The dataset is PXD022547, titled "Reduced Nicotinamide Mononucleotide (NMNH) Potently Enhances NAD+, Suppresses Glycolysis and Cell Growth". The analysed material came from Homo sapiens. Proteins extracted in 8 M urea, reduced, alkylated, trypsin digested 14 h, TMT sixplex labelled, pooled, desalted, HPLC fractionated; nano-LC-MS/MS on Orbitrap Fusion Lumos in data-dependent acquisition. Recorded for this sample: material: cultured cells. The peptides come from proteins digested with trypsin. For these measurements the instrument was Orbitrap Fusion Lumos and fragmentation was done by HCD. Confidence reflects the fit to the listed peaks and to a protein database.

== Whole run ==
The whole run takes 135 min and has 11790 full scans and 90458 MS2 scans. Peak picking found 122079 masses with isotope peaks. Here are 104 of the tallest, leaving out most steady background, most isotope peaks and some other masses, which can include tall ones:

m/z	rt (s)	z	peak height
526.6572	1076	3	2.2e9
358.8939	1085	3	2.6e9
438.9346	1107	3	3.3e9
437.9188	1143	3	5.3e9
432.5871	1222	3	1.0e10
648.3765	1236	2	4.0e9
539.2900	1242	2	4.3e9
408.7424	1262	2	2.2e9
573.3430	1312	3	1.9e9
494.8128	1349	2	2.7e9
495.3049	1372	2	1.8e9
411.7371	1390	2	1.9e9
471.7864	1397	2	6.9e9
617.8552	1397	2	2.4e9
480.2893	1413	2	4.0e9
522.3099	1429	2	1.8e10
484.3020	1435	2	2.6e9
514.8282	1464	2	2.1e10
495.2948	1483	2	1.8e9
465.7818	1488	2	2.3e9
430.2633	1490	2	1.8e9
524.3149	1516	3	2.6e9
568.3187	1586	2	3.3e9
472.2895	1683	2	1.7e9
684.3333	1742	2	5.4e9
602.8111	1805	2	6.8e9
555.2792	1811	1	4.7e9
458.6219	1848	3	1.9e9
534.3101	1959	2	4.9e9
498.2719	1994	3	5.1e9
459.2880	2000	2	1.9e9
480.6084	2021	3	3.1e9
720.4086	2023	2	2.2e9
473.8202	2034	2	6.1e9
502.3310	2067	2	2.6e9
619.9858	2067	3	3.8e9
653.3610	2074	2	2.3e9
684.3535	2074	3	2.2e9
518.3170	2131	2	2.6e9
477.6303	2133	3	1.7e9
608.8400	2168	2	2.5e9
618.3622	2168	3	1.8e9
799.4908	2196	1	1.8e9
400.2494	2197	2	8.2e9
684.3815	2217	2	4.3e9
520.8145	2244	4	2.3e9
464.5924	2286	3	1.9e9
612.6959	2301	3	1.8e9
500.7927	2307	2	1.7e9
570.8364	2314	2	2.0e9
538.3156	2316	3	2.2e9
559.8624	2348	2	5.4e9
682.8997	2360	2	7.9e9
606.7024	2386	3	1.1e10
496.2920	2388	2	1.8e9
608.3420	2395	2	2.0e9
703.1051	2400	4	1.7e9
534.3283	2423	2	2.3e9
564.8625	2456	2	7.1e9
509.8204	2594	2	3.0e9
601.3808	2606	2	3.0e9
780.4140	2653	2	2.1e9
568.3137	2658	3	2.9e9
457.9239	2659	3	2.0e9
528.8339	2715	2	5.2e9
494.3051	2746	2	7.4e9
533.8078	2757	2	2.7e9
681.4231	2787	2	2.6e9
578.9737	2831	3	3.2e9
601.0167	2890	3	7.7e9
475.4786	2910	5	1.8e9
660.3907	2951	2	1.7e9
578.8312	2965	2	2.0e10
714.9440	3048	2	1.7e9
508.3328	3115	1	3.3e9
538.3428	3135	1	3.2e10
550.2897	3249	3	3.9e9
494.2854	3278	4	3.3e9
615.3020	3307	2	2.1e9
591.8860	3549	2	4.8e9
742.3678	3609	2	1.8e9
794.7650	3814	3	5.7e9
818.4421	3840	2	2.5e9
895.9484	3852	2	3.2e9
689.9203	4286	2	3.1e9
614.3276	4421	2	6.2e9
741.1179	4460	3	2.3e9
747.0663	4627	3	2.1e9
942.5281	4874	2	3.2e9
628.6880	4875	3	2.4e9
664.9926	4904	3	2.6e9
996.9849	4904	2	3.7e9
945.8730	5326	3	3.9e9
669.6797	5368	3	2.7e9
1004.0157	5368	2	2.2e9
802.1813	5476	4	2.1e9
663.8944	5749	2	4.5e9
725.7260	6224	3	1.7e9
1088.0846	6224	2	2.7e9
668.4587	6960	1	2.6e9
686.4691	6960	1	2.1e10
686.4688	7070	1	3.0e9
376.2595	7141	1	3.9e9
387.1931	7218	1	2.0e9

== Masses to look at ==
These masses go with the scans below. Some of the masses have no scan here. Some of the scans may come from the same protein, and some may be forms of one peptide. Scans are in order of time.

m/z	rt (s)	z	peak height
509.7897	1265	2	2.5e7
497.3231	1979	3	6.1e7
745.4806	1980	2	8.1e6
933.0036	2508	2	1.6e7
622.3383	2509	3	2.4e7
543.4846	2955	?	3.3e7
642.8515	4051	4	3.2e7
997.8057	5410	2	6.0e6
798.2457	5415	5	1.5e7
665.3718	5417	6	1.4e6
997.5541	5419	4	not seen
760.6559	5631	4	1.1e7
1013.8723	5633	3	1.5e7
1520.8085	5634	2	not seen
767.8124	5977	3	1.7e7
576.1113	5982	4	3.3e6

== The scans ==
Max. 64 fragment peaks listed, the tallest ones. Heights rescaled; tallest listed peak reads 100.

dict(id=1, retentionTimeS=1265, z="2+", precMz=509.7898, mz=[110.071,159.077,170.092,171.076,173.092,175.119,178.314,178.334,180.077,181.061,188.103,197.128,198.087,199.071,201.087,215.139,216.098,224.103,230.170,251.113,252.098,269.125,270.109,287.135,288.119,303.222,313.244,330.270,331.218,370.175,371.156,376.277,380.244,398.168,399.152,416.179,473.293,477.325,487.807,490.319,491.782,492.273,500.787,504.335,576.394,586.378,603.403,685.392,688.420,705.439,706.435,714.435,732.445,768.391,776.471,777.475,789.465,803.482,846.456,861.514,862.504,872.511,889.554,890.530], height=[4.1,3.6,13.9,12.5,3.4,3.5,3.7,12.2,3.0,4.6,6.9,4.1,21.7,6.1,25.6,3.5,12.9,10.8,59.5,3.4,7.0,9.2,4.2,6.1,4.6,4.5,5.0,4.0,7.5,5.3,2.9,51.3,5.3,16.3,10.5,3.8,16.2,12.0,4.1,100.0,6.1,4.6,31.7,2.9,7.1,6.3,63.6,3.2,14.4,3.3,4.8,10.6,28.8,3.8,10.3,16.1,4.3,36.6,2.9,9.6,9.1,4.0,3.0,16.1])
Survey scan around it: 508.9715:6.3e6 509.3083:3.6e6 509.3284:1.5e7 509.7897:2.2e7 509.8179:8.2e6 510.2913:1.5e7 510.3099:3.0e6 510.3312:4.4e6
Ranking:
  QSAELNK(+229.16) (99%)
From: Kinectin (KTN1, Q86UP2)
Interpreted peaks: 376.277 (y1), 490.319 (y2), 603.403 (y3), 732.445 (y4), 803.482 (y5), 216.098 (b2), 287.135 (b3), 416.179 (b4), 473.293 (y2-NH3), 586.378 (y3-NH3), 714.435 (y4-H2O), 872.511 (y6-H2O), 198.087 (b2-H2O), 199.071 (b2-NH3), 269.125 (b3-H2O), 270.109 (b3-NH3), 398.168 (b4-H2O), 399.152 (b4-NH3), 188.103 (a2), 500.787 (parent-H2O^2), 159.077 (internal SA), 173.092 (internal AE-CO), 201.087 (internal AE), 288.119 (internal SAE), 230.170 (cleaved tag)

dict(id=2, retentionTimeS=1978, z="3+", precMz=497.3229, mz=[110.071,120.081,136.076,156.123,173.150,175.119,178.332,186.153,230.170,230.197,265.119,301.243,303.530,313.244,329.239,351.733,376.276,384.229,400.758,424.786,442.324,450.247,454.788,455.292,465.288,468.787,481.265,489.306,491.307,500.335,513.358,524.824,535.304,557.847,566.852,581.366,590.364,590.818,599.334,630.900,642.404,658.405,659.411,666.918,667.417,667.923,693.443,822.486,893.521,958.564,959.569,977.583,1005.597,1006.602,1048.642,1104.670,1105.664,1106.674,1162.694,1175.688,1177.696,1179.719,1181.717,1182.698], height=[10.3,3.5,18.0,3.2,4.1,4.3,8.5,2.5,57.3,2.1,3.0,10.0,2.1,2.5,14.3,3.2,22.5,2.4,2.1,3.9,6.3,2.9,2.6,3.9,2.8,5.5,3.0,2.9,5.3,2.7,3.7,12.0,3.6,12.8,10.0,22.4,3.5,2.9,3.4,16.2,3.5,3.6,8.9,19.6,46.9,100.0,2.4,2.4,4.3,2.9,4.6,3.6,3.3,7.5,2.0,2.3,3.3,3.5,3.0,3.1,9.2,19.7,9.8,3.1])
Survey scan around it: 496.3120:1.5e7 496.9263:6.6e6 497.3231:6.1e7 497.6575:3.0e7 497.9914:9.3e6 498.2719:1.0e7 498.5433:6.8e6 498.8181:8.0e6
Ranking:
  (+229.16)-VIAEK(+229.16)DK(+229.16) (99%)
From: Kinectin (KTN1, Q86UP2) (or a close relative)
Interpreted peaks: 376.276 (y1), 491.307 (y2), 424.786 (y3^2), 489.306 (y4^2), 1048.642 (y5), 524.824 (y5^2), 581.366 (y6^2), 329.239 (b1), 442.324 (b2), 513.358 (b3), 642.404 (b4), 500.335 (b5^2), 557.847 (b6^2), 301.243 (a1), 230.170 (cleaved tag)

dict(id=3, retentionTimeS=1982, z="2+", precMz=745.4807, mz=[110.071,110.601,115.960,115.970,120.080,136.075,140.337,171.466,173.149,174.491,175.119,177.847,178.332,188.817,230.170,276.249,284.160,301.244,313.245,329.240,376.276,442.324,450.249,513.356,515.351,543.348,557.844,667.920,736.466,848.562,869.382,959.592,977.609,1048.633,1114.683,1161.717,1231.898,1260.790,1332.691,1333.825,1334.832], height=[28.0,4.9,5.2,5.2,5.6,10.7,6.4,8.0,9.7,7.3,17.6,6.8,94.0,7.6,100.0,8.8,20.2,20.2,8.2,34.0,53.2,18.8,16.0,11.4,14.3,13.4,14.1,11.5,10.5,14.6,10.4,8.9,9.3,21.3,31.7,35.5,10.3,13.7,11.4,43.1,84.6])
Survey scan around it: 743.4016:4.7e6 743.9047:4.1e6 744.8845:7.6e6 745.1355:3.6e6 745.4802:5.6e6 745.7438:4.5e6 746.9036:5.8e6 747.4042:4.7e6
The same neutral mass as scan 2, at another charge and at about the same time. The peaks in common include that scan's b1, b2, b3, b6^2, y1 and y5.
Ranking:
  (+229.16)-VIAEK(+229.16)DK(+229.16) (90%)
From: Kinectin (KTN1, Q86UP2) (or a close relative)
Interpreted peaks: 376.276 (y1), 848.562 (y3), 977.609 (y4), 1048.633 (y5), 1161.717 (y6), 329.240 (b1), 442.324 (b2), 513.356 (b3), 1114.683 (b6), 557.844 (b6^2), 959.592 (y4-H2O), 301.244 (a1), 736.466 (parent-H2O^2), 230.170 (cleaved tag)

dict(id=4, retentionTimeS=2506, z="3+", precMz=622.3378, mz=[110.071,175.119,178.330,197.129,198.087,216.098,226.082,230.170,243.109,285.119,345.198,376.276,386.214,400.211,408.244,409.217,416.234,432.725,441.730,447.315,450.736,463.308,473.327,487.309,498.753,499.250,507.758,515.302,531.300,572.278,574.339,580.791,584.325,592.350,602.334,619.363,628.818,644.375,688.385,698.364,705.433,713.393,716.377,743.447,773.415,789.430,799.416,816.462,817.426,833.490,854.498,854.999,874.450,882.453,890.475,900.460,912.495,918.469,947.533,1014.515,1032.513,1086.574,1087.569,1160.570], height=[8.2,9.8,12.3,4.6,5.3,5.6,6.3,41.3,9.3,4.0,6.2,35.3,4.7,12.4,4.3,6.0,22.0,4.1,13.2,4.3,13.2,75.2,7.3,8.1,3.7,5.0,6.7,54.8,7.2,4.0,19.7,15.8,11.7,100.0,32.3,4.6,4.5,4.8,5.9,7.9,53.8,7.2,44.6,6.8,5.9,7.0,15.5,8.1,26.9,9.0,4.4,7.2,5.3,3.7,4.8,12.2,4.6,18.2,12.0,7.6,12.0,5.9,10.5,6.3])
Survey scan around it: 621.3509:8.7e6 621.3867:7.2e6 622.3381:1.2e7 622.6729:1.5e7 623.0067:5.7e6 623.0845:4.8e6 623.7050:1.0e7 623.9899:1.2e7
Ranking:
  (+229.16)-DAVSNTTNQLESK(+229.16) (99%)
From: Kinectin (KTN1, Q86UP2)
Interpreted peaks: 376.276 (y1), 463.308 (y2), 592.350 (y3), 705.433 (y4), 833.490 (y5), 947.533 (y6), 345.198 (b1), 416.234 (b2), 515.302 (b3), 602.334 (b4), 716.377 (b5), 817.426 (b6), 918.469 (b7), 1032.513 (b8), 1160.570 (b9), 574.339 (y3-H2O), 816.462 (y5-NH3), 408.244 (y5-H2O^2), 584.325 (b4-H2O), 698.364 (b5-H2O), 799.416 (b6-H2O), 900.460 (b7-H2O), 487.309 (a3), 688.385 (a5), 789.430 (a6), 890.475 (a7), 198.087 (internal NT-H2O), 216.098 (internal NT), 243.109 (internal NQ), 230.170 (cleaved tag)

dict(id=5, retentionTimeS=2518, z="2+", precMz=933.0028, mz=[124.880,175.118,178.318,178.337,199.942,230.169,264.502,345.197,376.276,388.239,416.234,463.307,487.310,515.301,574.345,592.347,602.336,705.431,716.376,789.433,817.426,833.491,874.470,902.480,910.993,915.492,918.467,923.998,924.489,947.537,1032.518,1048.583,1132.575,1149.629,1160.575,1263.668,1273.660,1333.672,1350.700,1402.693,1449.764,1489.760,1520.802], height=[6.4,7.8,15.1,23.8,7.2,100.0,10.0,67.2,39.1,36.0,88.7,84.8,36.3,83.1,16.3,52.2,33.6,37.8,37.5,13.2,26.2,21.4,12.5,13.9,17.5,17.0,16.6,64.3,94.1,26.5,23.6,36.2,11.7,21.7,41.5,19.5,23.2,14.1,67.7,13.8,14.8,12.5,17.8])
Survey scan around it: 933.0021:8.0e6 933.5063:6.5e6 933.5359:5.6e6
Same neutral mass as scan 4, in a different charge state and at about the same time. Recurring here: scan 4's b8, b9, y1, y2, y3, y4, y5 and y6.
Ranking:
  (+229.16)-DAVSNTTNQLESK(+229.16) (99%)
From: Kinectin (KTN1, Q86UP2)
Interpreted peaks: 376.276 (y1), 463.307 (y2), 592.347 (y3), 705.431 (y4), 833.491 (y5), 947.537 (y6), 1048.583 (y7), 1149.629 (y8), 1263.668 (y9), 1350.700 (y10), 1449.764 (y11), 1520.802 (y12), 345.197 (b1), 416.234 (b2), 515.301 (b3), 602.336 (b4), 716.376 (b5), 817.426 (b6), 918.467 (b7), 1032.518 (b8), 1160.575 (b9), 1273.660 (b10), 1402.693 (b11), 574.345 (y3-H2O), 1333.672 (y10-NH3), 388.239 (a2), 487.310 (a3), 789.433 (a6), 1132.575 (a9), 923.998 (parent-H2O^2), 924.489 (parent-NH3^2), 230.169 (cleaved tag)

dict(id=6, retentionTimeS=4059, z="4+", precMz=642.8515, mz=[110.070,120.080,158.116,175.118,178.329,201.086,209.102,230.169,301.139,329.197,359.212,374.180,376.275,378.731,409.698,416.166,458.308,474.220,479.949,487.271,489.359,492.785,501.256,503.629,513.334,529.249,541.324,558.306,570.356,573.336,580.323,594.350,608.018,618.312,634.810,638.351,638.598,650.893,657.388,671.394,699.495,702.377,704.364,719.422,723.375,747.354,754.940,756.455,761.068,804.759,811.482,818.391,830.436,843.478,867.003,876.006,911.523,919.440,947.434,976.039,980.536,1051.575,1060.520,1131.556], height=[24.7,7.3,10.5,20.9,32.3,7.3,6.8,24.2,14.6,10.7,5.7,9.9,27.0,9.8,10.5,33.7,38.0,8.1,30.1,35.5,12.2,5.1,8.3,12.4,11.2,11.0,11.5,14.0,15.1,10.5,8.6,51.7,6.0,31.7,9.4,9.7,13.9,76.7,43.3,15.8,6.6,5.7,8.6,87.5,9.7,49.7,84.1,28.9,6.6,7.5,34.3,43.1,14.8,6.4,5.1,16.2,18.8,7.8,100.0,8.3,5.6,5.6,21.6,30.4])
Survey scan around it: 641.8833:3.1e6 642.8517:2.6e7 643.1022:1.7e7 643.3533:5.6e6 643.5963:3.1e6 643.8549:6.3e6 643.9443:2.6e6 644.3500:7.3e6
Ranking:
  (+229.16)-EQMEAEIAHLK(+229.16)QEN(+0.98)GILR (99%)
From: Kinectin (KTN1, Q86UP2)
Interpreted peaks: 175.118 (y1), 458.308 (y4), 573.336 (y5), 702.377 (y6), 830.436 (y7), 594.350 (y8^2), 650.893 (y9^2), 719.422 (y10^2), 479.949 (y10^3), 754.940 (y11^2), 503.629 (y11^3), 811.482 (y12^2), 541.324 (y12^3), 876.006 (y13^2), 911.523 (y14^2), 608.018 (y14^3), 976.039 (y15^2), 359.212 (b1), 487.271 (b2), 618.312 (b3), 747.354 (b4), 818.391 (b5), 947.434 (b6), 1060.520 (b7), 1131.556 (b8), 634.810 (b9^2), 580.323 (b11^3), 704.364 (b14^3), 723.375 (b15^3), 761.068 (b16^3), 867.003 (y13-H2O^2), 919.440 (a6), 638.351 (parent-H2O^4), 638.598 (parent-NH3^4), 201.086 (internal EA), 209.102 (internal AH), 110.070 (imm. H), 230.169 (cleaved tag)

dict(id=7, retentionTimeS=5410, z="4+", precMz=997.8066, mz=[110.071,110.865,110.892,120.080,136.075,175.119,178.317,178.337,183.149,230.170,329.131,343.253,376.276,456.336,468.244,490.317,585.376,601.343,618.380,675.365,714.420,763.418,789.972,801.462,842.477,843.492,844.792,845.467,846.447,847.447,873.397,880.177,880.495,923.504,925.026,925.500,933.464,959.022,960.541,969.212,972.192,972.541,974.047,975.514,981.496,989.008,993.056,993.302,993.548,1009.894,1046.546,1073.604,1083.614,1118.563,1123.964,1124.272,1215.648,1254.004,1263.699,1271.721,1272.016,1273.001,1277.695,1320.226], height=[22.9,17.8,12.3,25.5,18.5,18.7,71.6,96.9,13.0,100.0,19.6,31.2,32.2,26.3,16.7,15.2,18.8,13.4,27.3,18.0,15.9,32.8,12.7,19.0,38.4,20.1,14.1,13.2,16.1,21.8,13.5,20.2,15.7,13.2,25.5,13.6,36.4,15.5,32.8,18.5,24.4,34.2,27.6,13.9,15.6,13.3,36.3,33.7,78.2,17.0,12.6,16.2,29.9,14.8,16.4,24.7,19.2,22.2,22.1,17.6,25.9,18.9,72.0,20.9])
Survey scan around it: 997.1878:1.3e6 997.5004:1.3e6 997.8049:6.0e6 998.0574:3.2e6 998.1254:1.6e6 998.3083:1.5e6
Ranking:
  (+229.16)-LLEEQLQHEISNK(+229.16)MEEFK(+229.16)ILNDQNK(+229.16) isolated at M+1 (98%)
From: Kinectin (KTN1, Q86UP2)
Interpreted peaks: 376.276 (y1), 490.317 (y2), 618.380 (y3), 847.447 (y5), 960.541 (y6), 1073.604 (y7), 880.177 (y16^3), 1215.648 (y24^3), 343.253 (b1), 456.336 (b2), 585.376 (b3), 714.420 (b4), 842.477 (b5), 1083.614 (b7), 675.365 (b9^2), 972.192 (b18^3), 1009.894 (b19^3), 1123.964 (b22^3), 601.343 (y3-NH3), 845.467 (y10-NH3^2), 975.514 (y12-NH3^2), 993.056 (parent-H2O^4), 993.302 (parent-NH3^4), 763.418 (internal EEFK(+229.16)), 110.071 (imm. H), 120.080 (imm. F), 230.170 (cleaved tag), 993.548 (parent-NH3^4 M+1)

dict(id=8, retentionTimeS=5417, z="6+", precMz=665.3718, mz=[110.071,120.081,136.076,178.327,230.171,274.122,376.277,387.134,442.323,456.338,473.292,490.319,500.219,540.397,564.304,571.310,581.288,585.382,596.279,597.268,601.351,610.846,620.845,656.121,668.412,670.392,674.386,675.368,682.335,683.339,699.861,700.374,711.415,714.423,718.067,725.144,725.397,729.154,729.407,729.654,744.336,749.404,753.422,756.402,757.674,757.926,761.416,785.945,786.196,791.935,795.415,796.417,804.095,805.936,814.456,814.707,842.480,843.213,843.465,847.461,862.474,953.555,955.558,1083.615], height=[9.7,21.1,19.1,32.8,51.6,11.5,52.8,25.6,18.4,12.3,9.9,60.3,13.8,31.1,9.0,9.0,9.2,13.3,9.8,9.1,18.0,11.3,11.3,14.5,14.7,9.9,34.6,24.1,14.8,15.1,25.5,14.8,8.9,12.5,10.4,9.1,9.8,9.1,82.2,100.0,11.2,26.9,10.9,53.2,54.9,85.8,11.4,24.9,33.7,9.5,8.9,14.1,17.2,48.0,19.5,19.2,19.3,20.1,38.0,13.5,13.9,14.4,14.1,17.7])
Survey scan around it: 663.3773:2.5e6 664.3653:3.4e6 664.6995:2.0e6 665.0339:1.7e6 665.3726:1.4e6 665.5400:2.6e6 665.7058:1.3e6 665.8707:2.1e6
Ranking:
  (+229.16)-LLEEQLQHEISNK(+229.16)MEEFK(+229.16)ILNDQNK(+229.16) (99%)
From: Kinectin (KTN1, Q86UP2)
Interpreted peaks: 376.277 (y1), 490.319 (y2), 456.338 (b2), 585.382 (b3), 714.423 (b4), 842.480 (b5), 955.558 (b6), 610.846 (b8^2), 675.368 (b9^2), 674.386 (b13^3), 718.067 (b14^3), 804.095 (b16^3), 473.292 (y2-NH3), 601.351 (y3-NH3), 110.071 (imm. H), 120.081 (imm. F), 230.171 (cleaved tag)

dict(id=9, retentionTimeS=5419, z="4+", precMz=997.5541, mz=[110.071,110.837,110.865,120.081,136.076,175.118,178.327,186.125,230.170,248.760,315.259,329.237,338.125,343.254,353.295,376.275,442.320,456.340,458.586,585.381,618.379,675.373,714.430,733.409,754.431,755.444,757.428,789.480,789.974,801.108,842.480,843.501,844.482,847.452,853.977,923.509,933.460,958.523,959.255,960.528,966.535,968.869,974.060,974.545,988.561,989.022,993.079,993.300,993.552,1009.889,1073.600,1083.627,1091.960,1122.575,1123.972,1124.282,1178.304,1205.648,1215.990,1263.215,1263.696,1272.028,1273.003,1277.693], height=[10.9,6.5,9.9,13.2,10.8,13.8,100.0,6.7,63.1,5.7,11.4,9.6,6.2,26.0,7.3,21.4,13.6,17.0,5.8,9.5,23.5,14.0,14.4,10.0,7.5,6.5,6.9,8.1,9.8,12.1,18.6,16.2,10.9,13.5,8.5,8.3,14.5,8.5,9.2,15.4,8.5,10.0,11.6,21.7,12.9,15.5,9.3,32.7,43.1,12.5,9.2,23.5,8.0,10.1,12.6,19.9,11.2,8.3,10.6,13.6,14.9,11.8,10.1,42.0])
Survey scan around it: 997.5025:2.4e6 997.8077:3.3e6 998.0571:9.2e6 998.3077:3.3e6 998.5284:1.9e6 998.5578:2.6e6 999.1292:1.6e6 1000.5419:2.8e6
Same neutral mass as scan 8, in a different charge state and at about the same time. Shared peaks include scan 8's b2, b3, b4, b5, b9^2 and y1.
Ranking:
  (+229.16)-LLEEQLQHEISNK(+229.16)MEEFK(+229.16)ILNDQNK(+229.16) (99%)
From: Kinectin (KTN1, Q86UP2)
Interpreted peaks: 376.275 (y1), 618.379 (y3), 733.409 (y4), 847.452 (y5), 960.528 (y6), 1073.600 (y7), 789.480 (y9^2), 1263.215 (y15^2), 968.869 (y18^3), 343.254 (b1), 456.340 (b2), 585.381 (b3), 714.430 (b4), 842.480 (b5), 1083.627 (b7), 675.373 (b9^2), 1205.648 (b16^2), 1009.889 (b19^3), 315.259 (a1), 993.300 (parent-NH3^4), 110.071 (imm. H), 120.081 (imm. F), 230.170 (cleaved tag), 789.974 (y9^2 M+1), 993.552 (parent-NH3^4 M+1)

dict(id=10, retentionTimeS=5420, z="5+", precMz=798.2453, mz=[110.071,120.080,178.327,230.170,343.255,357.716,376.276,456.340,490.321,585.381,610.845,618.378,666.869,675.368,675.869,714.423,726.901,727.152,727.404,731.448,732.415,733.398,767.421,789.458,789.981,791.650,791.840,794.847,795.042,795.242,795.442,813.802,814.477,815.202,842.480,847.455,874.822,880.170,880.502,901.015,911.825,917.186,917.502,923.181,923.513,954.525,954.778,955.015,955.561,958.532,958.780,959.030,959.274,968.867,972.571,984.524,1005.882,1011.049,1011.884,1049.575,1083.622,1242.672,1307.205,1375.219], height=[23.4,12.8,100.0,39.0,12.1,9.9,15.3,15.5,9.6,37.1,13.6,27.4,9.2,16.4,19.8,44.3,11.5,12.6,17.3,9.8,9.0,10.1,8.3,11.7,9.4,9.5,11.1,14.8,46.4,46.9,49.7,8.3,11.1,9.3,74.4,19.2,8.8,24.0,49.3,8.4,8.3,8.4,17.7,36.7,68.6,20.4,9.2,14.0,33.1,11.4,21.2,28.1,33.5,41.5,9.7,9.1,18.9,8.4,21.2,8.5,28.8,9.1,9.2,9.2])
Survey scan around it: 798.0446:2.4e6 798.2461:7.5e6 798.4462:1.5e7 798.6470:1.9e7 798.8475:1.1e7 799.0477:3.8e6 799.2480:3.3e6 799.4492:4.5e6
Same neutral mass as scan 9, at another charge and at about the same time. Recurring here: that scan's b5, b7, b9^2, y1, y3, y4, y5 and y18^3.
Ranking:
  (+229.16)-LLEEQLQHEISNK(+229.16)MEEFK(+229.16)ILNDQNK(+229.16) (99%)
From: Kinectin (KTN1, Q86UP2)
Interpreted peaks: 376.276 (y1), 490.321 (y2), 618.378 (y3), 733.398 (y4), 847.455 (y5), 880.170 (y16^3), 923.181 (y17^3), 968.867 (y18^3), 343.255 (b1), 456.340 (b2), 585.381 (b3), 714.423 (b4), 842.480 (b5), 955.561 (b6), 1083.622 (b7), 610.845 (b8^2), 675.368 (b9^2), 794.847 (parent-NH3^5), 110.071 (imm. H), 120.080 (imm. F), 230.170 (cleaved tag), 675.869 (b9^2 M+1), 795.042 (parent-NH3^5 M+1), 795.242 (parent-NH3^5 M+2), 795.442 (parent-NH3^5 M+3), 880.502 (y16^3 M+1), 923.513 (y17^3 M+1)

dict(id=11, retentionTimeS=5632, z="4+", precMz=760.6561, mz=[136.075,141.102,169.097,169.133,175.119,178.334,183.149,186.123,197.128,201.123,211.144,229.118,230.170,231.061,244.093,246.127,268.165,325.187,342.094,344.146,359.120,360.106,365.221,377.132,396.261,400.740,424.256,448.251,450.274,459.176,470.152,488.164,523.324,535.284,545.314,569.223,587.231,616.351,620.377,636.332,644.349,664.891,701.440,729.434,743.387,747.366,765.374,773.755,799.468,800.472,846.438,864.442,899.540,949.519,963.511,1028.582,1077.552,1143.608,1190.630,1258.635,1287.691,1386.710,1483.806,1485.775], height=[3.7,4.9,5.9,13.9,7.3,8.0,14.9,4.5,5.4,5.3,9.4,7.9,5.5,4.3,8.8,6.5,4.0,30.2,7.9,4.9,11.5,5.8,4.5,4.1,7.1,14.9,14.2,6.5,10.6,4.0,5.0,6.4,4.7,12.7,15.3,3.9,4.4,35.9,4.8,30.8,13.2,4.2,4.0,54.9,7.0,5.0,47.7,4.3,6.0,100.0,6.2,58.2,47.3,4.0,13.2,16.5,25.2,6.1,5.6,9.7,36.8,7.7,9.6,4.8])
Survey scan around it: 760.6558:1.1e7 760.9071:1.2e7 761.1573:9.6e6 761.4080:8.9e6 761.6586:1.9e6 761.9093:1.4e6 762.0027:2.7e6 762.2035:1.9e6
Ranking:
  (+229.16)-LSDALAVEDDQVAPVPLNVVETSSSVR (99%)
From: Kinectin (KTN1, Q86UP2)
Interpreted peaks: 175.119 (y1), 448.251 (y4), 535.284 (y5), 636.332 (y6), 765.374 (y7), 864.442 (y8), 963.511 (y9), 1077.552 (y10), 1190.630 (y11), 1287.691 (y12), 644.349 (y12^2), 1483.806 (y14), 545.314 (b3), 616.351 (b4), 729.434 (b5), 800.472 (b6), 899.540 (b7), 1028.582 (b8), 1143.608 (b9), 1258.635 (b10), 1485.775 (b12), 747.366 (y7-H2O), 846.438 (y8-H2O), 701.440 (a5), 141.102 (internal AP-CO), 169.097 (internal AP), 169.133 (internal PV-CO), 183.149 (internal PL-CO), 197.128 (internal PV), 201.123 (internal VE-CO), 211.144 (internal PL), 229.118 (internal VE), 231.061 (internal DD), 244.093 (internal DQ), 268.165 (internal VAP), 325.187 (internal PLN), 342.094 (internal EDD-H2O), 344.146 (internal VED), 359.120 (internal DDQ), 360.106 (internal EDD), 365.221 (internal APVP), 424.256 (internal VPLN), 459.176 (internal VEDD), 488.164 (internal EDDQ), 523.324 (internal PLNVV), 620.377 (internal PVPLNV), 230.170 (cleaved tag)

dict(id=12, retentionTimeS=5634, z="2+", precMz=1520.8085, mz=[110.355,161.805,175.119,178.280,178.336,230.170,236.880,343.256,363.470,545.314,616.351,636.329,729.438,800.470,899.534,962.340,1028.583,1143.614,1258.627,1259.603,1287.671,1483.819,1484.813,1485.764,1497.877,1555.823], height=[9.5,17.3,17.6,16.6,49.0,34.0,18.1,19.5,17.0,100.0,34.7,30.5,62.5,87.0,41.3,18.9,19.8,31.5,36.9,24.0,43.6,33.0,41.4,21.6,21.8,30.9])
Ranking:
  (+229.16)-LSDALAVEDDQVAPVPLNVVETSSSVR isolated at M+1 (99%)
From: Kinectin (KTN1, Q86UP2)
Interpreted peaks: 175.119 (y1), 636.329 (y6), 1287.671 (y12), 1483.819 (y14), 343.256 (b1), 545.314 (b3), 616.351 (b4), 729.438 (b5), 800.470 (b6), 899.534 (b7), 1028.583 (b8), 1143.614 (b9), 1258.627 (b10), 1485.764 (b12), 230.170 (cleaved tag), 1484.813 (y14 M+1)

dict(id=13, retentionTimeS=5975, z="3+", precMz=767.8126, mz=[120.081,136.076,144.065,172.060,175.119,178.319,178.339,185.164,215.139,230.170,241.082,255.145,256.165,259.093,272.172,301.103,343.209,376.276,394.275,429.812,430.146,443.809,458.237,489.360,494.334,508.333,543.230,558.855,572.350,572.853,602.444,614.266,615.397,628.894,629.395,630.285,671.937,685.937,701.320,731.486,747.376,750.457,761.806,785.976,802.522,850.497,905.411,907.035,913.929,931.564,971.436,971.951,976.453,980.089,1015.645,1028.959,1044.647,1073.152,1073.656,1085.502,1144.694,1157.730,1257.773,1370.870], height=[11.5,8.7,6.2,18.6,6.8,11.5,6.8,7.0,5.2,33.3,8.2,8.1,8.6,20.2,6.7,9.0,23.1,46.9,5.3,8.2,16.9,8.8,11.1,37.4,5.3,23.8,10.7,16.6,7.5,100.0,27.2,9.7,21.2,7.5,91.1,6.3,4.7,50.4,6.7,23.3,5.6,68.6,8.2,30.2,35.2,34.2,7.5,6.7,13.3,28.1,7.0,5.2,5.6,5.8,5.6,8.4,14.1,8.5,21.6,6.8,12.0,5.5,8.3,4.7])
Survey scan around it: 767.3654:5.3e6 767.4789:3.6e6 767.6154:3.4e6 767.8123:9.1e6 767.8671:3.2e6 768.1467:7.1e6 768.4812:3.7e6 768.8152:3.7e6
Ranking:
  (+229.16)-IK(+229.16)SVEELLEAELLK(+229.16) (99%)
From: Kinectin (KTN1, Q86UP2)
Interpreted peaks: 376.276 (y1), 489.360 (y2), 602.444 (y3), 731.486 (y4), 802.522 (y5), 931.564 (y6), 1044.647 (y7), 1157.730 (y8), 980.089 (y13^2), 394.275 (b3^2), 443.809 (b4^2), 1015.645 (b5), 508.333 (b5^2), 1144.694 (b6), 572.853 (b6^2), 1257.773 (b7), 629.395 (b7^2), 1370.870 (b8), 685.937 (b8^2), 750.457 (b9^2), 785.976 (b10^2), 850.497 (b11^2), 907.035 (b12^2), 761.806 (parent-H2O^3), 241.082 (internal EE-H2O), 259.093 (internal EE), 230.170 (cleaved tag)

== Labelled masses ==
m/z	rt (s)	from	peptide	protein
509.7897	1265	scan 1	QSAELNK(+229.16)	KTN1
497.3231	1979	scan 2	(+229.16)-VIAEK(+229.16)DK(+229.16)	KTN1 (or a close relative)
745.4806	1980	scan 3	(+229.16)-VIAEK(+229.16)DK(+229.16)	KTN1 (or a close relative)
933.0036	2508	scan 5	(+229.16)-DAVSNTTNQLESK(+229.16)	KTN1
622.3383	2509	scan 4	(+229.16)-DAVSNTTNQLESK(+229.16)	KTN1
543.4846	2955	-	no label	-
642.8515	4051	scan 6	(+229.16)-EQMEAEIAHLK(+229.16)QEN(+0.98)GILR	KTN1
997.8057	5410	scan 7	(+229.16)-LLEEQLQHEISNK(+229.16)MEEFK(+229.16)ILNDQNK(+229.16) isolated at M+1	KTN1
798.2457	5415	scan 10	(+229.16)-LLEEQLQHEISNK(+229.16)MEEFK(+229.16)ILNDQNK(+229.16)	KTN1
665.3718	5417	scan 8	(+229.16)-LLEEQLQHEISNK(+229.16)MEEFK(+229.16)ILNDQNK(+229.16)	KTN1
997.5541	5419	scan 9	(+229.16)-LLEEQLQHEISNK(+229.16)MEEFK(+229.16)ILNDQNK(+229.16)	KTN1
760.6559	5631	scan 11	(+229.16)-LSDALAVEDDQVAPVPLNVVETSSSVR	KTN1
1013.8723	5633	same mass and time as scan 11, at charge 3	(+229.16)-LSDALAVEDDQVAPVPLNVVETSSSVR	KTN1
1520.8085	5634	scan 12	(+229.16)-LSDALAVEDDQVAPVPLNVVETSSSVR isolated at M+1	KTN1
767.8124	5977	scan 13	(+229.16)-IK(+229.16)SVEELLEAELLK(+229.16)	KTN1
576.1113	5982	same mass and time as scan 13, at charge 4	(+229.16)-IK(+229.16)SVEELLEAELLK(+229.16)	KTN1

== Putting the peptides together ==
- Scans 1, 2, 3, 4, 5, 6, 7, 8, 9, 10, 11, 12 and 13: 7 peptides of Kinectin (KTN1, Q86UP2). These scans cover residues 86-112, 413-450, 608-614, 684-708 and 810-823 of its 1357 residues. 1 of the peptides could also come from a close relative.